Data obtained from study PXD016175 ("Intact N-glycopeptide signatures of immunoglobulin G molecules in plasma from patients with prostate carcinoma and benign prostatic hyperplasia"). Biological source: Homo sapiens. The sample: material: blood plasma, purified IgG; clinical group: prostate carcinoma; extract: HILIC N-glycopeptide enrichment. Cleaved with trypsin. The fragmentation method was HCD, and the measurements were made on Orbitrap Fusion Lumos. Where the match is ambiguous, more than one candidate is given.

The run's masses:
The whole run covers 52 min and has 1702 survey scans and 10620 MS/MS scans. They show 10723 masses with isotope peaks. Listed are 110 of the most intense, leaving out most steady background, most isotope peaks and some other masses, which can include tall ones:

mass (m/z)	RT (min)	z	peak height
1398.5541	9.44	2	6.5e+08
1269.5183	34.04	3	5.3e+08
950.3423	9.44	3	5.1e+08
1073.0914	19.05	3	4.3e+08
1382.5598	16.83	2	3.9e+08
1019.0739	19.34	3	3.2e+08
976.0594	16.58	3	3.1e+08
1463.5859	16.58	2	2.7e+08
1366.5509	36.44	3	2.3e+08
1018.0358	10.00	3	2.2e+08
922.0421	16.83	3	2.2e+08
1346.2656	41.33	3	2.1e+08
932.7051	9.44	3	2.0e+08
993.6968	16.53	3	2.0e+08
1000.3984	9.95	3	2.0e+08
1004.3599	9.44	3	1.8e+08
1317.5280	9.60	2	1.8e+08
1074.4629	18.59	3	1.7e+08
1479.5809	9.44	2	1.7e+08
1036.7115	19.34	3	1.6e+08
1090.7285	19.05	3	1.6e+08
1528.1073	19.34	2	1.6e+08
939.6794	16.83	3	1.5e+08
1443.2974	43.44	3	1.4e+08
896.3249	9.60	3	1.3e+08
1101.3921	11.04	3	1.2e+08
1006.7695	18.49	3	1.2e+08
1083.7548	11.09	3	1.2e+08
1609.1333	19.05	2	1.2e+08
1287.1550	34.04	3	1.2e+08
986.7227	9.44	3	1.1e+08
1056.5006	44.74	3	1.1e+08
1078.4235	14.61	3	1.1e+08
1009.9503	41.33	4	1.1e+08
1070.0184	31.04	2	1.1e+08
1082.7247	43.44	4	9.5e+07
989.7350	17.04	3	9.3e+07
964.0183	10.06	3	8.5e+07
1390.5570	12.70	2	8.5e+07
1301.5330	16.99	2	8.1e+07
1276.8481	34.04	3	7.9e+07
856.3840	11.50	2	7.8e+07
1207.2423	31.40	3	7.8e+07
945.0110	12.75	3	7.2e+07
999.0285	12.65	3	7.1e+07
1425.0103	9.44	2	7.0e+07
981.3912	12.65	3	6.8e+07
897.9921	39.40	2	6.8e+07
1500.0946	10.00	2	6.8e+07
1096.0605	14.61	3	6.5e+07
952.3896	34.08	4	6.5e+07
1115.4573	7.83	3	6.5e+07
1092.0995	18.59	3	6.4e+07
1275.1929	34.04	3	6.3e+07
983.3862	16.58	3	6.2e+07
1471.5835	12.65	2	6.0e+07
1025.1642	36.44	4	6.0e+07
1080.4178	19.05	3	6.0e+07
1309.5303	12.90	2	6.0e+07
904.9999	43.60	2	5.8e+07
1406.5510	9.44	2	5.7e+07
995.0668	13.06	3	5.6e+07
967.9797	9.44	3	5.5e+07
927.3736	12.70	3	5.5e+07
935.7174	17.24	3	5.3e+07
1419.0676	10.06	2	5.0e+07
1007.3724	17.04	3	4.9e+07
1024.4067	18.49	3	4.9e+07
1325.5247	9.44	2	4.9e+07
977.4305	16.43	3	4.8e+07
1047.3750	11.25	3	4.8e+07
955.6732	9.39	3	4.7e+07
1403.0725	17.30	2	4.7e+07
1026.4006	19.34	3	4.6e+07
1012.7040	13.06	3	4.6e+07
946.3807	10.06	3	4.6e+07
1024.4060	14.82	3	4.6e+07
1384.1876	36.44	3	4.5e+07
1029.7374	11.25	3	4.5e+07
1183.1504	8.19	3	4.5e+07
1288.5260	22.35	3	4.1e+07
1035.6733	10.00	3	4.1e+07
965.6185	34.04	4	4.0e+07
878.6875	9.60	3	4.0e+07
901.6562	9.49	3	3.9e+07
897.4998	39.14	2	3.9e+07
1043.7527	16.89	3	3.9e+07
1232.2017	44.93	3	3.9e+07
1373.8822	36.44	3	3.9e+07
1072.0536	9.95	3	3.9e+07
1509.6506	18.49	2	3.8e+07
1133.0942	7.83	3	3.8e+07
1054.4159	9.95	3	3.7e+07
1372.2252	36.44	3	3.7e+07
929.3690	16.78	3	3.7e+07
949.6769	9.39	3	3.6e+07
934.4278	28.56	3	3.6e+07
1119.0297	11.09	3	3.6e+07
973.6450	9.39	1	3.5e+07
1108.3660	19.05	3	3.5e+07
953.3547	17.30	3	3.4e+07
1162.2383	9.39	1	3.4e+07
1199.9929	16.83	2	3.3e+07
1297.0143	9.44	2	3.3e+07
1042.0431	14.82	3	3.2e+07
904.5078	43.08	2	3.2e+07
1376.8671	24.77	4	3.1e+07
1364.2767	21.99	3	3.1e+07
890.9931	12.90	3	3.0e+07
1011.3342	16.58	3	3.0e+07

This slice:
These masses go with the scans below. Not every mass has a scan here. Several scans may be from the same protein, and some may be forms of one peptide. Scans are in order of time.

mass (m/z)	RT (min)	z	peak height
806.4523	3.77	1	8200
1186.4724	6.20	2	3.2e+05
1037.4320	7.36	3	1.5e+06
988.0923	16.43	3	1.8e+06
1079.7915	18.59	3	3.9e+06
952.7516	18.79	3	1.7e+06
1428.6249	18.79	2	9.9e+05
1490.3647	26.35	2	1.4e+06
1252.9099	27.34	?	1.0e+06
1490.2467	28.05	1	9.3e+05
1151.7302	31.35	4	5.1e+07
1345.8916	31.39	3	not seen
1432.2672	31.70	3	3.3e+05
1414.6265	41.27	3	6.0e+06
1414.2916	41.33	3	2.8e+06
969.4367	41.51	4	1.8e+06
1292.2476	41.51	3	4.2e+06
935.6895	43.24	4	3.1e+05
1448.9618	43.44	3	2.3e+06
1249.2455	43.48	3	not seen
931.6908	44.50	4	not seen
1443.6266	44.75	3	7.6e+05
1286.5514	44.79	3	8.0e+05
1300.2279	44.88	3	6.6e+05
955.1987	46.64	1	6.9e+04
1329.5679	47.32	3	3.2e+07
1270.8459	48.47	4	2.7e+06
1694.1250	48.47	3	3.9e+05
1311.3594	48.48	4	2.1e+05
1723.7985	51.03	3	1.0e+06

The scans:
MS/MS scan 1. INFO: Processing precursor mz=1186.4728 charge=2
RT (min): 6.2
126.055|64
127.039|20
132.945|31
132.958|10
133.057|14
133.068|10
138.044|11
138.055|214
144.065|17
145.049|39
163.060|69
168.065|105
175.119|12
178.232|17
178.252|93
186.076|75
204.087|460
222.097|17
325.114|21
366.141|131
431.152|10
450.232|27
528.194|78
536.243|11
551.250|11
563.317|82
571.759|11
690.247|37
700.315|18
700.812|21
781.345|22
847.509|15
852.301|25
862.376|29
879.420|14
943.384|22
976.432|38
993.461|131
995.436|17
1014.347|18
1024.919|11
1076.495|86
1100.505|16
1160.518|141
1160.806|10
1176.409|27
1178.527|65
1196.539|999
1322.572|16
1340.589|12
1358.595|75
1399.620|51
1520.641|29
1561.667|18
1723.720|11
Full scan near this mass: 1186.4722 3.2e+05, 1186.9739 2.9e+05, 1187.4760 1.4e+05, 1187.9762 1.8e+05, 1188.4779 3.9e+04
Interpretation: N[Glycan:HexNAc2Hex6]NSDISSTR
ID confidence: highly likely, 90%
Fragment annotation:
mz,ion
138.06,ox HexNAc fragment
144.07,ox HexNAc fragment
168.07,ox HexNAc-2H2O
175.12,y1
186.08,ox HexNAc-H2O
204.09,ox HexNAc
366.14,ox HexHexNAc
431.15,b4
450.23,y4
528.19,ox Hex2HexNAc
563.32,y5
700.32,Y2 2+
700.81,Y2 2+ iso1
781.35,Y3 2+
879.42,y8
943.38,Y5 2+
993.46,Y0
1196.54,Y1
1399.62,Y2
1561.67,Y3
1723.72,Y4

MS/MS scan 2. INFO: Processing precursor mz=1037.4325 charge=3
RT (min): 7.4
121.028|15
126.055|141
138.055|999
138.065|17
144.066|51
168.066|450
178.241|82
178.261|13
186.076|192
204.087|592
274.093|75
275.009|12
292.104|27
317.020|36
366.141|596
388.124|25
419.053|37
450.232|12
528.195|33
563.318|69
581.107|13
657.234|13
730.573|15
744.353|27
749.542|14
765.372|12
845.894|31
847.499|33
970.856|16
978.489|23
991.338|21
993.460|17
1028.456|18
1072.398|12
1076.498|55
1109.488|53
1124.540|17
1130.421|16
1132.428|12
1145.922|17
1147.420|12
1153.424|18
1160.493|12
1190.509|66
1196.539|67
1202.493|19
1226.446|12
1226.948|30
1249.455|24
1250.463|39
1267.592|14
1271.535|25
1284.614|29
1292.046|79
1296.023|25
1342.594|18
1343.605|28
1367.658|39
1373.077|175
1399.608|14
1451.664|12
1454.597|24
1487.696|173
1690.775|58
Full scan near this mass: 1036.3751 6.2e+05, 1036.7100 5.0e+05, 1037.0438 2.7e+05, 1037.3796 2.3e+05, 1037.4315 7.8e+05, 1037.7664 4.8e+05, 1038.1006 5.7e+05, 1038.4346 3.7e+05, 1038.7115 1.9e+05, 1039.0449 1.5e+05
Interpretation: YKNNSDISSTR, glycosylated (about 1826 Da of glycan, composition uncertain)
ID confidence: highly likely, 90%
Fragment annotation:
mz,ion
138.06,ox HexNAc fragment
144.07,ox HexNAc fragment
168.07,ox HexNAc-2H2O
186.08,ox HexNAc-H2O
204.09,ox HexNAc
366.14,ox HexHexNAc
450.23,y4
528.20,ox Hex2HexNAc
563.32,y5
744.35,Y1 2+
765.37,y7
845.89,Y2 2+
993.46,y9
1284.61,Y0
1487.70,Y1
1690.78,Y2

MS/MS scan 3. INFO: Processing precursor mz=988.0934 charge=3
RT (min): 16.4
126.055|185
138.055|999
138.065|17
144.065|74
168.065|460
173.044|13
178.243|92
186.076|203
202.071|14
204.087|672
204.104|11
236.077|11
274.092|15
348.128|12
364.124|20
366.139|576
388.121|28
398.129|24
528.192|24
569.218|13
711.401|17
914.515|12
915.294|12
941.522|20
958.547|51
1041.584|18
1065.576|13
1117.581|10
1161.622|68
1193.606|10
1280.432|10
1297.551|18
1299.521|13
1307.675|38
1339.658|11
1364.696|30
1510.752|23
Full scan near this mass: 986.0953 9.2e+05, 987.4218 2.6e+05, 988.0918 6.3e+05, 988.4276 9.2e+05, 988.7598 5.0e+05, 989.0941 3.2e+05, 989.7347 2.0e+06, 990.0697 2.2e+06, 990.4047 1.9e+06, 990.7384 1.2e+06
Interpretation: none found

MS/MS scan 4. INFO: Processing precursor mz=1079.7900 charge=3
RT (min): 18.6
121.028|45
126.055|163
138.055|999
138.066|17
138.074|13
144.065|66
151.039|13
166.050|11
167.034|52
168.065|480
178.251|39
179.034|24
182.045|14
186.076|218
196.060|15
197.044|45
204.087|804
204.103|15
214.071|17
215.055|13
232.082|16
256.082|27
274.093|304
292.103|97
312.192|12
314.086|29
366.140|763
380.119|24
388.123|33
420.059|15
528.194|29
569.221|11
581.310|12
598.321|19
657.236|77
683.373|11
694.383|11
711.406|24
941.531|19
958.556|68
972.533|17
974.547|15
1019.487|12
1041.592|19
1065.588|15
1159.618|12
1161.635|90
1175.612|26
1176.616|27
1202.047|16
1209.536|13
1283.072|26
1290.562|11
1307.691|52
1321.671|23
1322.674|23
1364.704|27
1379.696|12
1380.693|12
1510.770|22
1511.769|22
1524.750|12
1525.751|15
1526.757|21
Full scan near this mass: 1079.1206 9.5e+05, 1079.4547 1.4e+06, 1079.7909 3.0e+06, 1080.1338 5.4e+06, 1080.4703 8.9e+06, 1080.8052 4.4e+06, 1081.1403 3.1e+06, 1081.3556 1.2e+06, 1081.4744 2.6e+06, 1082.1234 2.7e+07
Interpretation: TPLTANITK carrying about 2279 Da of N-glycan of unsettled composition
ID confidence: highly likely, 90%
Fragment annotation:
mz,ion
138.06,ox HexNAc fragment
144.07,ox HexNAc fragment
168.07,ox HexNAc-2H2O
186.08,ox HexNAc-H2O
204.09,ox HexNAc
274.09,ox NeuAc-H2O
292.10,ox NeuAc
312.19,b3
366.14,ox HexHexNAc
528.19,ox Hex2HexNAc
581.31,Y1 2+
598.32,b6
657.24,ox HexHexNAcNeuAc
694.38,b7-NH3
711.41,b7
958.56,Y0
1161.64,Y1
1364.70,Y2
1526.76,Y3

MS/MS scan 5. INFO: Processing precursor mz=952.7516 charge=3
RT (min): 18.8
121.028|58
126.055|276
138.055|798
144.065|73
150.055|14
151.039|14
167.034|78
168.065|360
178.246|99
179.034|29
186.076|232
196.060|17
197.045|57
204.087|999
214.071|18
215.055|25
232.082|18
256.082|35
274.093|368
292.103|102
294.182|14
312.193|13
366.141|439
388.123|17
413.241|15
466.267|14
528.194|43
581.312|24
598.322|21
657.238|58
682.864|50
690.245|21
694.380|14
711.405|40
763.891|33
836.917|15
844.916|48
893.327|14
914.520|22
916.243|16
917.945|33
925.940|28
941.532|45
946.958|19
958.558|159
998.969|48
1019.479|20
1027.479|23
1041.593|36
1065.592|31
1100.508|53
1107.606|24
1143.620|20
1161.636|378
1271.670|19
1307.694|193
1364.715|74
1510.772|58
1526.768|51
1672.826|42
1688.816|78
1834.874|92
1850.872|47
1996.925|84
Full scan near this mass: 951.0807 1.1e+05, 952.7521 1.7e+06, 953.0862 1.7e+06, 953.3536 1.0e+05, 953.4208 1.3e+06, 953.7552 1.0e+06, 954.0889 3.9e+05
Interpretation: TPLTAN[Glycan:HexNAc4Hex4Fuc1NeuAc1]ITK
ID confidence: highly likely, 90%
Fragment annotation:
mz,ion
138.06,ox HexNAc fragment
144.07,ox HexNAc fragment
168.07,ox HexNAc-2H2O
186.08,ox HexNAc-H2O
204.09,ox HexNAc
274.09,ox NeuAc-H2O
292.10,ox NeuAc
294.18,b3-H2O
312.19,b3
366.14,ox HexHexNAc
413.24,b4
466.27,b5-H2O
528.19,ox Hex2HexNAc
581.31,Y1 2+
598.32,b6
657.24,ox HexHexNAcNeuAc
682.86,Y2 2+
694.38,b7-NH3
711.41,b7
763.89,Y3 2+
844.92,Y4 2+
925.94,Y5 2+
958.56,Y0
1161.64,Y1
1307.69,Y1+Fuc
1364.72,Y2
1510.77,Y2+Fuc
1526.77,Y3
1688.82,Y4
1850.87,Y5

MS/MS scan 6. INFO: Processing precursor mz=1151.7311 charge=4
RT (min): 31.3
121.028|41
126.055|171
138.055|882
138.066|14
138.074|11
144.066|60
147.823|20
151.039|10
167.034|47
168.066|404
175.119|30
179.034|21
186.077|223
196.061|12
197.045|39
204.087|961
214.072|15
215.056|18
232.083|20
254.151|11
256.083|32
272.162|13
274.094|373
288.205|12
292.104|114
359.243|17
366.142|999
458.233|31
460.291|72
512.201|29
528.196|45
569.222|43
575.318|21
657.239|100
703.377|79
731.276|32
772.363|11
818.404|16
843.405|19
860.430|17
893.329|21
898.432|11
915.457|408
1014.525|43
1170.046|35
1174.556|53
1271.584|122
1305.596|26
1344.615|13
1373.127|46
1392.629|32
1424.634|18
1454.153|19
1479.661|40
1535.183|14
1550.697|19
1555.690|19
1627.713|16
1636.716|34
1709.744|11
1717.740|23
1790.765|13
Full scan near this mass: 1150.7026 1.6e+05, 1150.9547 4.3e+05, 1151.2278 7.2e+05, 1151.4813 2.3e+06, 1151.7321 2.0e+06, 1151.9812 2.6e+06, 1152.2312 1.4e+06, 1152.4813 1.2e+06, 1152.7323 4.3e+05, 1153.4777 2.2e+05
Interpretation: GLTFQQN[Glycan:HexNAc5Hex5Fuc1NeuAc1]ASSMC[Carbamidomethyl]VPDQDTAIR selected as M+2
ID confidence: highly likely, 90%
Fragment annotation:
mz,ion
138.06,ox HexNAc fragment
144.07,ox HexNAc fragment
168.07,ox HexNAc-2H2O
175.12,y1
186.08,ox HexNAc-H2O
204.09,ox HexNAc
254.15,b3-H2O
272.16,b3
274.09,ox NeuAc-H2O
288.21,y2
292.10,ox NeuAc
359.24,y3
366.14,ox HexHexNAc
458.23,y8 2+
460.29,y4
512.20,ox HexHexNAcFuc
528.20,ox Hex2HexNAc
575.32,y5
657.24,ox HexHexNAcNeuAc
703.38,y6
772.36,b7-NH3
818.40,y7
843.41,b8-NH3
860.43,b8
898.43,y8-NH3
915.46,y8
1014.53,y9
1170.05,Y0 2+
1174.56,y10
1271.58,Y1 2+
1305.60,y11
1344.62,Y1+Fuc 2+
1373.13,Y2 2+
1392.63,y12
1424.63,b13
1454.15,Y3 2+
1479.66,y13
1535.18,Y4 2+
1550.70,y14
1636.72,b15

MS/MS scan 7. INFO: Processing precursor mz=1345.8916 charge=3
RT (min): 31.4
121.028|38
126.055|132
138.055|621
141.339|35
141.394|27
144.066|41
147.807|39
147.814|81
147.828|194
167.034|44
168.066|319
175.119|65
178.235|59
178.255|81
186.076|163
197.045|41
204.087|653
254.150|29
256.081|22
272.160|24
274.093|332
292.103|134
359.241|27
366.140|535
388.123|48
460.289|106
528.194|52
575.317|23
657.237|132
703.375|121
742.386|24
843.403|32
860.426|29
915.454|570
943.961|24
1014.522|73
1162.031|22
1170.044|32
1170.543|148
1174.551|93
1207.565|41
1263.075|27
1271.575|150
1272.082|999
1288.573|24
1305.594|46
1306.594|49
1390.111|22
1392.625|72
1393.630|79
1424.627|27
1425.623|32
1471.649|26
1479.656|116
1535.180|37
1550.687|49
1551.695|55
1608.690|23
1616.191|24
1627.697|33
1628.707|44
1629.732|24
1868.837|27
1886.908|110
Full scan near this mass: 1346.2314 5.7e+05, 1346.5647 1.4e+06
Interpretation: GLTFQQN[Glycan:HexNAc3Hex4Fuc1NeuAc1]ASSMC[Carbamidomethyl]VPDQDTAIR selected as M+2
ID confidence: highly likely, 90%
Fragment annotation:
mz,ion
138.06,ox HexNAc fragment
144.07,ox HexNAc fragment
168.07,ox HexNAc-2H2O
175.12,y1
186.08,ox HexNAc-H2O
204.09,ox HexNAc
254.15,b3-H2O
272.16,b3
274.09,ox NeuAc-H2O
292.10,ox NeuAc
359.24,y3
366.14,ox HexHexNAc
460.29,y4
528.19,ox Hex2HexNAc
575.32,y5
657.24,ox HexHexNAcNeuAc
703.38,y6
843.40,b8-NH3
860.43,b8
915.45,y8
1014.52,y9
1170.04,Y0 2+
1170.54,Y0 2+ iso1
1174.55,y10
1271.58,Y1 2+
1272.08,Y1 2+ iso1
1288.57,y11-NH3
1305.59,y11
1306.59,y11 iso1
1392.63,y12
1393.63,y12 iso1
1424.63,b13
1425.62,b13 iso1
1479.66,y13
1535.18,Y4 2+
1550.69,y14
1551.70,y14 iso1
1616.19,Y5 2+

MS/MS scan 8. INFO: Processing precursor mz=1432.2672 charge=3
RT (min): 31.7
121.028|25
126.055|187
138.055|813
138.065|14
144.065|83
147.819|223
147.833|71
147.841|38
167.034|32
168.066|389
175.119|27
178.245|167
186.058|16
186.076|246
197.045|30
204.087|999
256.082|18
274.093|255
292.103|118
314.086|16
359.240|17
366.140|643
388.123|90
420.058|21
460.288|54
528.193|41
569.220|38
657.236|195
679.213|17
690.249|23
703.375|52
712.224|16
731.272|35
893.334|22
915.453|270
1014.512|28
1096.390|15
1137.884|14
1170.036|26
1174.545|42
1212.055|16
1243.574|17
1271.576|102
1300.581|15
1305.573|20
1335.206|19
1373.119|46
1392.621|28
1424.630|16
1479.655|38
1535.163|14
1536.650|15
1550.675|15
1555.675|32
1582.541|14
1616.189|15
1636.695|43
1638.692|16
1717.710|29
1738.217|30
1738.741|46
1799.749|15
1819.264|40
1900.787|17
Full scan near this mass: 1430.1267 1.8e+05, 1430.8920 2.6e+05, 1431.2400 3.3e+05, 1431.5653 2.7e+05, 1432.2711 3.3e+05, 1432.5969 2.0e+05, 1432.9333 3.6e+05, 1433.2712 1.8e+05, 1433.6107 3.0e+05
Interpretation: GLTFQQN[Glycan:HexNAc5Hex4NeuAc1]ASSMC[Carbamidomethyl]VPDQDTAIR selected as M+1
ID confidence: highly likely, 90%
Fragment annotation:
mz,ion
138.06,ox HexNAc fragment
144.07,ox HexNAc fragment
168.07,ox HexNAc-2H2O
175.12,y1
186.08,ox HexNAc-H2O
204.09,ox HexNAc
274.09,ox NeuAc-H2O
292.10,ox NeuAc
359.24,y3
366.14,ox HexHexNAc
460.29,y4
528.19,ox Hex2HexNAc
657.24,ox HexHexNAcNeuAc
703.38,y6
915.45,y8
1014.51,y9
1170.04,Y0 2+
1174.55,y10
1271.58,Y1 2+
1305.57,y11
1373.12,Y2 2+
1392.62,y12
1424.63,b13
1479.66,y13
1535.16,Y4 2+
1550.68,y14
1616.19,Y5 2+
1636.70,b15

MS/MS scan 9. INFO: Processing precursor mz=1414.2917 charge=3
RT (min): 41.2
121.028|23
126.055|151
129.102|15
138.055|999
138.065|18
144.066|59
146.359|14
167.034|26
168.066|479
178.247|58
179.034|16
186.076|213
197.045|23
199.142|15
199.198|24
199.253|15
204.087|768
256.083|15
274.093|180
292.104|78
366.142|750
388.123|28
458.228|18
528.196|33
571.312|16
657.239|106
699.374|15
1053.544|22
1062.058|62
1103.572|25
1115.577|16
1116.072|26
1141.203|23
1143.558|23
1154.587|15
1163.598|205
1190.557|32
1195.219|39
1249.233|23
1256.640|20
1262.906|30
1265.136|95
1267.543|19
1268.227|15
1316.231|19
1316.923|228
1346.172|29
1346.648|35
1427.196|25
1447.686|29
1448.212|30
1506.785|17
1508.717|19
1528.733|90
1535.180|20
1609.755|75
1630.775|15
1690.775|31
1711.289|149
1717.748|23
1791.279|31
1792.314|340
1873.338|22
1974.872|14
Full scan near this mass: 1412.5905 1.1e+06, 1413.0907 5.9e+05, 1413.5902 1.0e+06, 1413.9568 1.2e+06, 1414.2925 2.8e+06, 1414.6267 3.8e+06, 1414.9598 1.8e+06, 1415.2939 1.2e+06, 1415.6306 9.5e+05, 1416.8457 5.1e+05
Interpretation: VDKDLQSLEDILHQVENK carrying about 2118 Da of N-glycan of unsettled composition
ID confidence: highly likely, 90%
Fragment annotation:
mz,ion
129.10,y1-H2O
138.06,ox HexNAc fragment
144.07,ox HexNAc fragment
168.07,ox HexNAc-2H2O
186.08,ox HexNAc-H2O
204.09,ox HexNAc
366.14,ox HexHexNAc
458.23,b4
528.20,ox Hex2HexNAc
571.31,b5
699.37,b6
1062.06,Y0 2+
1143.56,b10
1163.60,Y1 2+
1256.64,b11
1265.14,Y2 2+
1346.17,Y3 2+
1427.20,Y4 2+
1506.79,b13

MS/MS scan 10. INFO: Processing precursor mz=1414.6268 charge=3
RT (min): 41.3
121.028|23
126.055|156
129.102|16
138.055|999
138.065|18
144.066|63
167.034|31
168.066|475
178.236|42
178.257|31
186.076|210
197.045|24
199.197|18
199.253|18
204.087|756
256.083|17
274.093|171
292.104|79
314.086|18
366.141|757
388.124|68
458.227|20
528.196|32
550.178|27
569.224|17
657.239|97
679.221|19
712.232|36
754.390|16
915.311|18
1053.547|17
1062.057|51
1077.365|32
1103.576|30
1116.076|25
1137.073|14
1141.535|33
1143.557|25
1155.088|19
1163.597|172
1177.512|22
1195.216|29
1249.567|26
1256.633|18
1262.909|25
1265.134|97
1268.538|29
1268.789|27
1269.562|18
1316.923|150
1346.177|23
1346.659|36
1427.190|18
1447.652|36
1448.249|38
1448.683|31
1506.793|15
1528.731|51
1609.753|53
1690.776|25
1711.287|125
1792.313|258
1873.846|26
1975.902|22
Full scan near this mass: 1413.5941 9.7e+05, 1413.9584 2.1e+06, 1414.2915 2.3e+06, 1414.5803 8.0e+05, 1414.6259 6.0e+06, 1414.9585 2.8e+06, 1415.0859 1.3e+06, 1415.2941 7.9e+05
Interpretation: VDKDLQSLEDILHQVEN[Glycan:HexNAc5Hex5NeuAc1]K selected as M+2
ID confidence: highly likely, 90%
Fragment annotation:
mz,ion
129.10,y1-H2O
138.06,ox HexNAc fragment
144.07,ox HexNAc fragment
168.07,ox HexNAc-2H2O
186.08,ox HexNAc-H2O
204.09,ox HexNAc
274.09,ox NeuAc-H2O
292.10,ox NeuAc
366.14,ox HexHexNAc
458.23,b4
528.20,ox Hex2HexNAc
657.24,ox HexHexNAcNeuAc
754.39,y6
1062.06,Y0 2+
1143.56,b10
1163.60,Y1 2+
1256.63,b11
1265.13,Y2 2+
1346.18,Y3 2+
1427.19,Y4 2+
1506.79,b13

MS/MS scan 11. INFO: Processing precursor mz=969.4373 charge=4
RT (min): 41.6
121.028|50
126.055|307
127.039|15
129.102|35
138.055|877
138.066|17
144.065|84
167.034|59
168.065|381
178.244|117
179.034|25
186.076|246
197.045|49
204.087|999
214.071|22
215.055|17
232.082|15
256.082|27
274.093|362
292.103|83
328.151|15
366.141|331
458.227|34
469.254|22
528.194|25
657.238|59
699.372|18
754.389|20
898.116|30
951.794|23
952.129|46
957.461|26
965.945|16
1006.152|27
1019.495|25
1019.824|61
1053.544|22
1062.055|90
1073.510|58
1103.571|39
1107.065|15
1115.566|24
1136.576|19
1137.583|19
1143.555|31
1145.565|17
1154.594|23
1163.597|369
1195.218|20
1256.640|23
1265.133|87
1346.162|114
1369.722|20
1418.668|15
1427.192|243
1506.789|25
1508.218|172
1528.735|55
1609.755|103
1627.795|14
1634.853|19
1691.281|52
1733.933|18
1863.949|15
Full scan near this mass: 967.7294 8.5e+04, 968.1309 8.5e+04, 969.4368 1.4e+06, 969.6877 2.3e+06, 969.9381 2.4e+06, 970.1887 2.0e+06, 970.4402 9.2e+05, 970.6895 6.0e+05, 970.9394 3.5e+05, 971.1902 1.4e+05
Interpretation: VDKDLQSLEDILHQVEN[Glycan:HexNAc4Hex4NeuAc1]K
ID confidence: highly likely, 90%
Fragment annotation:
mz,ion
129.10,y1-H2O
138.06,ox HexNAc fragment
144.07,ox HexNAc fragment
168.07,ox HexNAc-2H2O
186.08,ox HexNAc-H2O
204.09,ox HexNAc
274.09,ox NeuAc-H2O
292.10,ox NeuAc
366.14,ox HexHexNAc
458.23,b4
528.19,ox Hex2HexNAc
657.24,ox HexHexNAcNeuAc
699.37,b6
754.39,y6
951.79,Y4 3+
952.13,Y4 3+ iso1
1062.06,Y0 2+
1115.57,a10
1143.56,b10
1163.60,Y1 2+
1256.64,b11
1265.13,Y2 2+
1346.16,Y3 2+
1369.72,b12
1427.19,Y4 2+
1506.79,b13
1508.22,Y5 2+
1634.85,b14
1733.93,b15

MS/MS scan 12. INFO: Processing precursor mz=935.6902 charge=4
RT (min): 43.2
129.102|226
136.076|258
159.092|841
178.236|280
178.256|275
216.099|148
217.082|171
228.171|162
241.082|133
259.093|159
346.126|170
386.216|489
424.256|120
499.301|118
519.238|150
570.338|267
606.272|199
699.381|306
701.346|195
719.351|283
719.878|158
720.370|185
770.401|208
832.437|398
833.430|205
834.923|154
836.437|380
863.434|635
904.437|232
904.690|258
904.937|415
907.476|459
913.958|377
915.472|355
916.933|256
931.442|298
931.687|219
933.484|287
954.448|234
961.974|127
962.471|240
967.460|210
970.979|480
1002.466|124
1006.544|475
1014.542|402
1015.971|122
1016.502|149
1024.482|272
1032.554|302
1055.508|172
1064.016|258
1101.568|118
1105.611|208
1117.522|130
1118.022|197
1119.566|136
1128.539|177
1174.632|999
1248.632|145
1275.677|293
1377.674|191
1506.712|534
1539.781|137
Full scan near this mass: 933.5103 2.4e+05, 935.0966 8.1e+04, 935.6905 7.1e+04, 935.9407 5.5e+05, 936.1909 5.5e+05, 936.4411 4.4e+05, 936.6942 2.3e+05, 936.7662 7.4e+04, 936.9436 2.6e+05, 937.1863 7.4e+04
Interpretation: none found

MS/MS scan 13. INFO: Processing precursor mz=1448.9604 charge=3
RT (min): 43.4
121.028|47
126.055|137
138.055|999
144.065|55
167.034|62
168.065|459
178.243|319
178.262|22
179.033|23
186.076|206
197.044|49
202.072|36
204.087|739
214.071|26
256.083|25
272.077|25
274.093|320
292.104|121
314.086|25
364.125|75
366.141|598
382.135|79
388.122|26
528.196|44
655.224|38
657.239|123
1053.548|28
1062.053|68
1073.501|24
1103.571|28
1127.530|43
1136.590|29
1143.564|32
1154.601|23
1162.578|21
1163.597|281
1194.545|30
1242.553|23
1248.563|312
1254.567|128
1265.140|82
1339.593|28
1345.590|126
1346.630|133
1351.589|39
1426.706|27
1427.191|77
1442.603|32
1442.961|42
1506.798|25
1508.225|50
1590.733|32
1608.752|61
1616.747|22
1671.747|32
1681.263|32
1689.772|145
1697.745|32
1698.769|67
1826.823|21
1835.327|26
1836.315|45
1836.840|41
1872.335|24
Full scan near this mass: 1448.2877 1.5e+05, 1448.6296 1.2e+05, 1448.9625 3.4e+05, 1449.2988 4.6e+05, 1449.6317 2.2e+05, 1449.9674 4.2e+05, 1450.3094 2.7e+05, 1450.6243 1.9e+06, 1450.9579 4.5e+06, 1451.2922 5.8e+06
Interpretation: unassigned

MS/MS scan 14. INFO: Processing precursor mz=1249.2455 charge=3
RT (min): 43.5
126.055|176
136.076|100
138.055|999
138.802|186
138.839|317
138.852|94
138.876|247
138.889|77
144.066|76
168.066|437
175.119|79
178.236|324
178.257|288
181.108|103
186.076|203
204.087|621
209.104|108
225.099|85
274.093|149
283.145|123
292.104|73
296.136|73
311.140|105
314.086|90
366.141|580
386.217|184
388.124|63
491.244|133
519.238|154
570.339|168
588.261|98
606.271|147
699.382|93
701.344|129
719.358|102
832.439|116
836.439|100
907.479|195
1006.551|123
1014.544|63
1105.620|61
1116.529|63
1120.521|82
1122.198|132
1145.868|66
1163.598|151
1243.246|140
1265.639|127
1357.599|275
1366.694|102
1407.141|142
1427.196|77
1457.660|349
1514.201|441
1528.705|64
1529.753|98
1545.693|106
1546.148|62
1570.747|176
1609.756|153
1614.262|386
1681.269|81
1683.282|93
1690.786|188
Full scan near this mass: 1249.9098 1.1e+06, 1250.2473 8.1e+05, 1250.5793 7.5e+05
Interpretation: YFAHSILTVSEEEWNTGETYTC[Carbamidomethyl]VVAHEALPNR with a sodium ion in place of a proton (+21.982 Da); the site is not settled
ID confidence: highly likely, 90%
Fragment annotation:
mz,ion
136.08,imm Y
175.12,y1
283.15,a2
296.14,internal AHS
311.14,b2
386.22,y3
491.24,a4
519.24,b4
570.34,y5
588.26,b5-H2O
606.27,b5
699.38,y6
701.34,b6-H2O
719.36,b6
832.44,b7
836.44,y7
907.48,y8
1006.55,y9
1014.54,b9-H2O
1105.62,y10
1122.20,y29 3+
1145.87,y30 3+
1243.25,prec-H2O 3+
1265.64,y11
1357.60,y23 2+
1366.69,y12
1407.14,y24 2+
1457.66,y25 2+
1514.20,y26 2+
1528.71,b13
1529.75,y13
1570.75,y27 2+
1614.26,y28 2+

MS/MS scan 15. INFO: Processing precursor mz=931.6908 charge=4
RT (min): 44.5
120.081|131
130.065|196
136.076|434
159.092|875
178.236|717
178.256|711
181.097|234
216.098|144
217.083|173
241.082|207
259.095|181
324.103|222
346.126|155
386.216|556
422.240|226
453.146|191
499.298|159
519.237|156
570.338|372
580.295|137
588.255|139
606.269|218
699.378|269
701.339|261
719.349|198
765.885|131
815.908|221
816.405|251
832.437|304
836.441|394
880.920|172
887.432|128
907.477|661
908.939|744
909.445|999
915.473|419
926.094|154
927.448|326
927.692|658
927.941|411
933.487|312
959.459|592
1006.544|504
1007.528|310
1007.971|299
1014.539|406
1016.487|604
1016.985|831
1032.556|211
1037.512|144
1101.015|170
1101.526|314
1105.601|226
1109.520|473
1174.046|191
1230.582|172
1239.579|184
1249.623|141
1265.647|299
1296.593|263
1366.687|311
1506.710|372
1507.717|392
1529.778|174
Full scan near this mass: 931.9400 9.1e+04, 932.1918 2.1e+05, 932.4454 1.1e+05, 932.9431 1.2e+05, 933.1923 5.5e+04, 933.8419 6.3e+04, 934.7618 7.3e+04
Compared with scan 14, this peptide measures about 21.98 Da lighter. Shared peaks include scan 14's y3, y5, y6, y7, y8, y9, y11 and y12. Shifted by that mass: scan 14's b13 to 1506.71.
Interpretation: YFAHSILTVSEEEWNTGETYTC[Carbamidomethyl]VVAHEALPNR
ID confidence: almost certain, 99%
Fragment annotation:
mz,ion
120.08,imm F
136.08,imm Y
159.09,imm W
216.10,internal NT
217.08,internal SE
241.08,internal EE-H2O
259.10,internal EE
346.13,internal SEE
386.22,y3
499.30,y4
519.24,b4
570.34,y5
588.26,b5-H2O
606.27,b5
699.38,y6
701.34,b6-H2O
719.35,b6
815.91,y14 2+
816.41,y14 2+ iso1
832.44,b7
836.44,y7
907.48,y8
908.94,y16 2+
909.45,y16 2+ iso1
915.47,b8-H2O
933.49,b8
959.46,y17 2+
1006.54,y9
1007.97,y18-NH3 2+
1014.54,b9-H2O
1016.49,y18 2+
1016.99,y18 2+ iso1
1032.56,b9
1101.02,y19-NH3 2+
1109.52,y19 2+
1174.05,y20 2+
1265.65,y11
1366.69,y12
1506.71,b13
1507.72,b13 iso1

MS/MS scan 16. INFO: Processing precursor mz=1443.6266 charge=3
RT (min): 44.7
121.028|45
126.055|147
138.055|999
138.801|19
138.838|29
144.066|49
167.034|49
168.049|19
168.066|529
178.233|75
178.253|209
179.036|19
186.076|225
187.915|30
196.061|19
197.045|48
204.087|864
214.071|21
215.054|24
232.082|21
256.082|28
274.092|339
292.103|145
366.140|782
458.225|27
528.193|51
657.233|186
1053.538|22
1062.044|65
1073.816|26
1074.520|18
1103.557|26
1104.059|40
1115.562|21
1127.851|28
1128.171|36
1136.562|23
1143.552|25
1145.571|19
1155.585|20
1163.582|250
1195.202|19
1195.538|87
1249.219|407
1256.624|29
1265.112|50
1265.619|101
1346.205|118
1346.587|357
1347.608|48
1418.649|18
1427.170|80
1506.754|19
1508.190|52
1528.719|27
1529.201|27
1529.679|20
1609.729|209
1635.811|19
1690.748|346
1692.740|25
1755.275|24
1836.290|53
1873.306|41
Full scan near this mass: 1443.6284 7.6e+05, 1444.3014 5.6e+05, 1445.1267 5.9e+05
Interpretation: VDKDLQSLEDILHQVEN[Glycan:HexNAc4Hex5NeuAc2]K selected as M+1
ID confidence: highly likely, 90%
Fragment annotation:
mz,ion
138.06,ox HexNAc fragment
144.07,ox HexNAc fragment
168.07,ox HexNAc-2H2O
186.08,ox HexNAc-H2O
204.09,ox HexNAc
274.09,ox NeuAc-H2O
292.10,ox NeuAc
366.14,ox HexHexNAc
458.23,b4
528.19,ox Hex2HexNAc
657.23,ox HexHexNAcNeuAc
1062.04,Y0 2+
1115.56,a10
1143.55,b10
1163.58,Y1 2+
1256.62,b11
1265.11,Y2 2+
1265.62,Y2 2+ iso1
1427.17,Y4 2+
1506.75,b13
1508.19,Y5 2+

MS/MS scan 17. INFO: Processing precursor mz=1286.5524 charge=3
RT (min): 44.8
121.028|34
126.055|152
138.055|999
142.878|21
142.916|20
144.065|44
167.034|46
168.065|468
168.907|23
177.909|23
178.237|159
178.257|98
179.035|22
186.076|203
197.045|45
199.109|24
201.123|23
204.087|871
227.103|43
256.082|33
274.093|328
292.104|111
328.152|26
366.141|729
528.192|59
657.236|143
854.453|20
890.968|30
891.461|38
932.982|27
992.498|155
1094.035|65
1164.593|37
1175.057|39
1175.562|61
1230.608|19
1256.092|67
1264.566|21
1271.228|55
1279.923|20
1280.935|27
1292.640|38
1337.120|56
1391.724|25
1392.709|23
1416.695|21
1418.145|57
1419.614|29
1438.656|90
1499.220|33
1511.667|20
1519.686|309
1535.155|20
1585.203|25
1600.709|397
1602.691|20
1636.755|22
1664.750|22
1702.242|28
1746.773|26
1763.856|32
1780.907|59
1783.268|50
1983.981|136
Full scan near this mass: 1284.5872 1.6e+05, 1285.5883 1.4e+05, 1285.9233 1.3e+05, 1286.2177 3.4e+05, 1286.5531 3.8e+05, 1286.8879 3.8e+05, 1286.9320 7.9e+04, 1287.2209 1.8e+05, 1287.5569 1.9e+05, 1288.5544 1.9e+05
Interpretation: DLQSLEDILHQVEN[Glycan:HexNAc4Hex6NeuAc1]K selected as M+1
ID confidence: highly likely, 90%
Fragment annotation:
mz,ion
138.06,ox HexNAc fragment
144.07,ox HexNAc fragment
168.07,ox HexNAc-2H2O
186.08,ox HexNAc-H2O
201.12,a2
204.09,ox HexNAc
274.09,ox NeuAc-H2O
292.10,ox NeuAc
366.14,ox HexHexNAc
528.19,ox Hex2HexNAc
657.24,ox HexHexNAcNeuAc
890.97,Y0 2+
992.50,Y1 2+
1094.04,Y2 2+
1164.59,b10
1175.06,Y3 2+
1175.56,Y3 2+ iso1
1256.09,Y4 2+
1292.64,b11
1337.12,Y5 2+
1391.72,b12
1780.91,Y0
1983.98,Y1

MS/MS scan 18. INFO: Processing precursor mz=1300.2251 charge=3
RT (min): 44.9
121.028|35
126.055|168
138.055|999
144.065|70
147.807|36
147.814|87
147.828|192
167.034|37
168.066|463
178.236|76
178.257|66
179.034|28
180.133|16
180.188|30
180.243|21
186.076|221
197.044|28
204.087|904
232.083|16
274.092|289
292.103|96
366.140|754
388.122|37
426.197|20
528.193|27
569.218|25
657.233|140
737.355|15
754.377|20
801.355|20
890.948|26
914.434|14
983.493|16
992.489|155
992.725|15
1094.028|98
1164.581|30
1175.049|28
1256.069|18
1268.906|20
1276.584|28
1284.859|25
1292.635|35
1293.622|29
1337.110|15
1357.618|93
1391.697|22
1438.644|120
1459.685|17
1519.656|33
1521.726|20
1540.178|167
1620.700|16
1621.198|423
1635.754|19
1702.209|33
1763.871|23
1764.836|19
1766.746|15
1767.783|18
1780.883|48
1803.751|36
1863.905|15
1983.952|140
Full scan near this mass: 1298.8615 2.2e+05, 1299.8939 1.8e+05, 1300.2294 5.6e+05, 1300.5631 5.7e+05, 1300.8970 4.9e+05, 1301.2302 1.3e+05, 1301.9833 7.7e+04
Interpretation: DLQSLEDILHQVEN[Glycan:HexNAc5Hex5NeuAc1]K selected as M+1
ID confidence: highly likely, 90%
Fragment annotation:
mz,ion
138.06,ox HexNAc fragment
144.07,ox HexNAc fragment
168.07,ox HexNAc-2H2O
186.08,ox HexNAc-H2O
204.09,ox HexNAc
274.09,ox NeuAc-H2O
292.10,ox NeuAc
366.14,ox HexHexNAc
426.20,b4-H2O
528.19,ox Hex2HexNAc
657.23,ox HexHexNAcNeuAc
737.36,y6-NH3
754.38,y6
801.36,b7
890.95,Y0 2+
914.43,b8
992.49,Y1 2+
1094.03,Y2 2+
1164.58,b10
1175.05,Y3 2+
1256.07,Y4 2+
1292.64,b11
1337.11,Y5 2+
1391.70,b12
1780.88,Y0
1983.95,Y1

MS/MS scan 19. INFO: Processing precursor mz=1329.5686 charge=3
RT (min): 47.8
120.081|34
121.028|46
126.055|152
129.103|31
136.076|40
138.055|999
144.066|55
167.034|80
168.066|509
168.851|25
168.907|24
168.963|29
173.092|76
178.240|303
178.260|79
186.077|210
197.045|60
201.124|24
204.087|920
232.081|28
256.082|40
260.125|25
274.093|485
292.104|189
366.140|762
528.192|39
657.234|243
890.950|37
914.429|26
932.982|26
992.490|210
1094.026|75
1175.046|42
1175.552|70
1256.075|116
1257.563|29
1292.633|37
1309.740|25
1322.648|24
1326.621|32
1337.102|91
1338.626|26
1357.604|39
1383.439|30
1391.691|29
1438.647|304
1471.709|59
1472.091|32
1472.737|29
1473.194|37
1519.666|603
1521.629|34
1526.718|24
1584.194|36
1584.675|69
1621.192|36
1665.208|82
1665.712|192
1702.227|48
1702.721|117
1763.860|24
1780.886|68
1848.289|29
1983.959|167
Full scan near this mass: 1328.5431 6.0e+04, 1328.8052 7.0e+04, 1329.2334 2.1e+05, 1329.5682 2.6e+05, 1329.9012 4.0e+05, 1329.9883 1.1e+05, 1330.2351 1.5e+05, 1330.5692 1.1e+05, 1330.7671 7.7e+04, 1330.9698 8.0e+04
Interpretation: DLQSLEDILHQVEN[Glycan:HexNAc4Hex5NeuAc2]K selected as M+1
ID confidence: highly likely, 90%
Fragment annotation:
mz,ion
129.10,y1-H2O
138.06,ox HexNAc fragment
144.07,ox HexNAc fragment
168.07,ox HexNAc-2H2O
186.08,ox HexNAc-H2O
201.12,a2
204.09,ox HexNAc
274.09,ox NeuAc-H2O
292.10,ox NeuAc
366.14,ox HexHexNAc
528.19,ox Hex2HexNAc
657.23,ox HexHexNAcNeuAc
890.95,Y0 2+
914.43,b8
992.49,Y1 2+
1094.03,Y2 2+
1175.05,Y3 2+
1175.55,Y3 2+ iso1
1256.08,Y4 2+
1292.63,b11
1337.10,Y5 2+
1391.69,b12
1780.89,Y0
1983.96,Y1

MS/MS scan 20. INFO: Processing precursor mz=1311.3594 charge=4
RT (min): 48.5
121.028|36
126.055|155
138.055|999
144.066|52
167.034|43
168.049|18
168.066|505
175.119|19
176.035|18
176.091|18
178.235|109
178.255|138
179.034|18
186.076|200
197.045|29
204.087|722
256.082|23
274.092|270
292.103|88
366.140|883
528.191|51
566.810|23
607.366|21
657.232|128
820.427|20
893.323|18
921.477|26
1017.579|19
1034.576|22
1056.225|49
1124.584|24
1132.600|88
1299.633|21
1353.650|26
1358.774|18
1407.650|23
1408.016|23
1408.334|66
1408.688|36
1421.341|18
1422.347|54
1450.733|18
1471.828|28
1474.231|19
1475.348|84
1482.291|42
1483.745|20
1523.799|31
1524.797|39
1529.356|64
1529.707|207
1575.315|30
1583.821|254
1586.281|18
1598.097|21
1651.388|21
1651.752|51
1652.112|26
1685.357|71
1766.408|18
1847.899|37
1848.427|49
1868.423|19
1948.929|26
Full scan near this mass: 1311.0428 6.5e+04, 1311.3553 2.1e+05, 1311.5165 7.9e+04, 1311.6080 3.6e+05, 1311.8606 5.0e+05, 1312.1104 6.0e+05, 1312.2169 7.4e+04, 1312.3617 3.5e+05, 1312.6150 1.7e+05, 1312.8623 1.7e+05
Interpretation: LSLHRPALEDLLLGSEAN[Glycan:HexNAc5Hex6NeuAc1]LTC[Carbamidomethyl]TLTGLR
ID confidence: highly likely, 90%
Fragment annotation:
mz,ion
138.06,ox HexNAc fragment
144.07,ox HexNAc fragment
168.07,ox HexNAc-2H2O
175.12,y1
186.08,ox HexNAc-H2O
204.09,ox HexNAc
274.09,ox NeuAc-H2O
292.10,ox NeuAc
366.14,ox HexHexNAc
528.19,ox Hex2HexNAc
566.81,b10 2+
607.37,b5
657.23,ox HexHexNAcNeuAc
820.43,y7
921.48,y8
1017.58,b9
1034.58,y9
1056.23,Y1 3+
1132.60,b10
1358.77,b12
1482.29,Y0 2+
1583.82,Y1 2+
1685.36,Y2 2+
1766.41,Y3 2+

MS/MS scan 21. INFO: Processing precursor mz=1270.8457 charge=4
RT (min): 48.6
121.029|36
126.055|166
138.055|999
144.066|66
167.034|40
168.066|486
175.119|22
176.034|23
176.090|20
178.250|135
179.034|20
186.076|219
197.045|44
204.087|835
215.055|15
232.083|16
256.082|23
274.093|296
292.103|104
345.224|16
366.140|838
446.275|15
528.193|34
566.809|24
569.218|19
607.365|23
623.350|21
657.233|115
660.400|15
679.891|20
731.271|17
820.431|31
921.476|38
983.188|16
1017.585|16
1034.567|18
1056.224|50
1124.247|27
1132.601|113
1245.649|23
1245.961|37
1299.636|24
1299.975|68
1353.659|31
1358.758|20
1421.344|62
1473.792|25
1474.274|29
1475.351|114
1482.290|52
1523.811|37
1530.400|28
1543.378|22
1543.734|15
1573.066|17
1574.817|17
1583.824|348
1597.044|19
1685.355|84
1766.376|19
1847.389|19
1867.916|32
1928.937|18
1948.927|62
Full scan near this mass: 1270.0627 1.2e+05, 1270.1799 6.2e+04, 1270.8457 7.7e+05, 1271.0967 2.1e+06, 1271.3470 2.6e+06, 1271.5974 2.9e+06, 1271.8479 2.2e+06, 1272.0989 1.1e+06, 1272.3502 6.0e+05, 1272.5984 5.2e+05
Interpretation: LSLHRPALEDLLLGSEAN[Glycan:HexNAc5Hex5NeuAc1]LTC[Carbamidomethyl]TLTGLR
ID confidence: highly likely, 90%
Fragment annotation:
mz,ion
138.06,ox HexNAc fragment
144.07,ox HexNAc fragment
168.07,ox HexNAc-2H2O
175.12,y1
186.08,ox HexNAc-H2O
204.09,ox HexNAc
274.09,ox NeuAc-H2O
292.10,ox NeuAc
345.22,y3
366.14,ox HexHexNAc
446.28,y4
528.19,ox Hex2HexNAc
566.81,b10 2+
607.37,b5
623.35,b11 2+
657.23,ox HexHexNAcNeuAc
660.40,y6
679.89,b12 2+
820.43,y7
921.48,y8
1017.59,b9
1034.57,y9
1056.22,Y1 3+
1132.60,b10
1358.76,b12
1482.29,Y0 2+
1583.82,Y1 2+
1685.36,Y2 2+
1766.38,Y3 2+

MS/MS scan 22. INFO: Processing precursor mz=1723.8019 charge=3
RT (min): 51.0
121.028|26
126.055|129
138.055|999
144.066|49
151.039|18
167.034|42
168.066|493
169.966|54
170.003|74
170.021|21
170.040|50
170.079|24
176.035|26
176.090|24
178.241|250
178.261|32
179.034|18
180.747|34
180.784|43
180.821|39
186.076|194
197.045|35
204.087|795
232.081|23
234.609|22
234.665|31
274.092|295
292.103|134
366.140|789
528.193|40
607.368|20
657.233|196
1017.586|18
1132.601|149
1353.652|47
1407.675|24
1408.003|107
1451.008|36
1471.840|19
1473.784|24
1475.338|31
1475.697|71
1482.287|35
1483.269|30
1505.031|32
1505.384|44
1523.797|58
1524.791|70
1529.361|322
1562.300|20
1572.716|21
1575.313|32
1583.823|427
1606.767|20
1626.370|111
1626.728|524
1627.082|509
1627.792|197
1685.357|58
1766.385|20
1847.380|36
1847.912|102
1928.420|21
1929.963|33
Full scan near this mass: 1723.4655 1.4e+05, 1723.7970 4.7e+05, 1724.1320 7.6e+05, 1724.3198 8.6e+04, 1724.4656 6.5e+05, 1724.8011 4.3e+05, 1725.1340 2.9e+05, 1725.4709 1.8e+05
Interpretation: not identified

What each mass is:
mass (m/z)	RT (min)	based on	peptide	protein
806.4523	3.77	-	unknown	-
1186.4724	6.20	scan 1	N[Glycan:HexNAc2Hex6]NSDISSTR	IGHM
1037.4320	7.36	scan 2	YKNNSDISSTR carrying about 1826 Da of N-glycan of unsettled composition	IGHM
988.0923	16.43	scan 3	unknown	-
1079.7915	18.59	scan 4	TPLTANITK plus an N-glycan near 2279 Da; its composition is open	Immunoglobulin alpha-2 heavy chain (P0DOX2) (or a close relative)
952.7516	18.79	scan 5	TPLTAN[Glycan:HexNAc4Hex4Fuc1NeuAc1]ITK	Immunoglobulin alpha-2 heavy chain (P0DOX2) (or a close relative)
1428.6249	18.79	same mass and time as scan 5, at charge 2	TPLTAN[Glycan:HexNAc4Hex4Fuc1NeuAc1]ITK	Immunoglobulin alpha-2 heavy chain (P0DOX2) (or a close relative)
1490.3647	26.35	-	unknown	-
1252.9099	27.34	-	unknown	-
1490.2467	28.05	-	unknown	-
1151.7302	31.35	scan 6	GLTFQQN[Glycan:HexNAc5Hex5Fuc1NeuAc1]ASSMC[Carbamidomethyl]VPDQDTAIR selected as M+2	IGHM (or a close relative)
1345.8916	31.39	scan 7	GLTFQQN[Glycan:HexNAc3Hex4Fuc1NeuAc1]ASSMC[Carbamidomethyl]VPDQDTAIR selected as M+2	IGHM (or a close relative)
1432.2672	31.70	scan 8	GLTFQQN[Glycan:HexNAc5Hex4NeuAc1]ASSMC[Carbamidomethyl]VPDQDTAIR selected as M+1	IGHM (or a close relative)
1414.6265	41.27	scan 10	VDKDLQSLEDILHQVEN[Glycan:HexNAc5Hex5NeuAc1]K selected as M+2	FGG
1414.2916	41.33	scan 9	VDKDLQSLEDILHQVENK with an N-glycan of about 2118 Da, composition not settled	FGG
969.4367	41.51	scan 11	VDKDLQSLEDILHQVEN[Glycan:HexNAc4Hex4NeuAc1]K	FGG
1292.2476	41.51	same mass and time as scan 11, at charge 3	VDKDLQSLEDILHQVEN[Glycan:HexNAc4Hex4NeuAc1]K	FGG
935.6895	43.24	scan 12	unknown	-
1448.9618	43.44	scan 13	unknown	-
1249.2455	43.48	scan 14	YFAHSILTVSEEEWNTGETYTC[Carbamidomethyl]VVAHEALPNR with a sodium ion in place of a proton (+21.982 Da); the site is not settled	IGHM
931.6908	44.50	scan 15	YFAHSILTVSEEEWNTGETYTC[Carbamidomethyl]VVAHEALPNR	IGHM
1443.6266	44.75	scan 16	VDKDLQSLEDILHQVEN[Glycan:HexNAc4Hex5NeuAc2]K selected as M+1	FGG
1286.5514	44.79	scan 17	DLQSLEDILHQVEN[Glycan:HexNAc4Hex6NeuAc1]K selected as M+1	FGG
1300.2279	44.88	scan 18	DLQSLEDILHQVEN[Glycan:HexNAc5Hex5NeuAc1]K selected as M+1	FGG
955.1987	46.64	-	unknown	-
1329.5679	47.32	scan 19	DLQSLEDILHQVEN[Glycan:HexNAc4Hex5NeuAc2]K selected as M+1	FGG
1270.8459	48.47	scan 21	LSLHRPALEDLLLGSEAN[Glycan:HexNAc5Hex5NeuAc1]LTC[Carbamidomethyl]TLTGLR	Immunoglobulin alpha-2 heavy chain (P0DOX2) (or a close relative)
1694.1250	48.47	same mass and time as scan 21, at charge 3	LSLHRPALEDLLLGSEAN[Glycan:HexNAc5Hex5NeuAc1]LTC[Carbamidomethyl]TLTGLR	Immunoglobulin alpha-2 heavy chain (P0DOX2) (or a close relative)
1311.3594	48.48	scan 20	LSLHRPALEDLLLGSEAN[Glycan:HexNAc5Hex6NeuAc1]LTC[Carbamidomethyl]TLTGLR	Immunoglobulin alpha-2 heavy chain (P0DOX2) (or a close relative)
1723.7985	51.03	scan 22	unknown	-

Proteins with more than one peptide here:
- Scans 1, 2, 6, 7, 8, 14 and 15: 4 peptides of Immunoglobulin heavy constant mu (IGHM, P01871). These scans cover residues 44-54, 203-223 and 392-423 of its 474 residues. 1 of the peptides could also come from a close relative.
- Scans 4, 5, 20 and 21: 2 peptides of Immunoglobulin alpha-2 heavy chain (P0DOX2). These scans cover residues 229-255 and 315-323 of its 455 residues. Each could also come from a close relative.
- Scans 9, 10, 11, 16, 17, 18 and 19: 2 peptides of Fibrinogen gamma chain (FGG, P02679). These scans cover residues 62-79 of its 453 residues.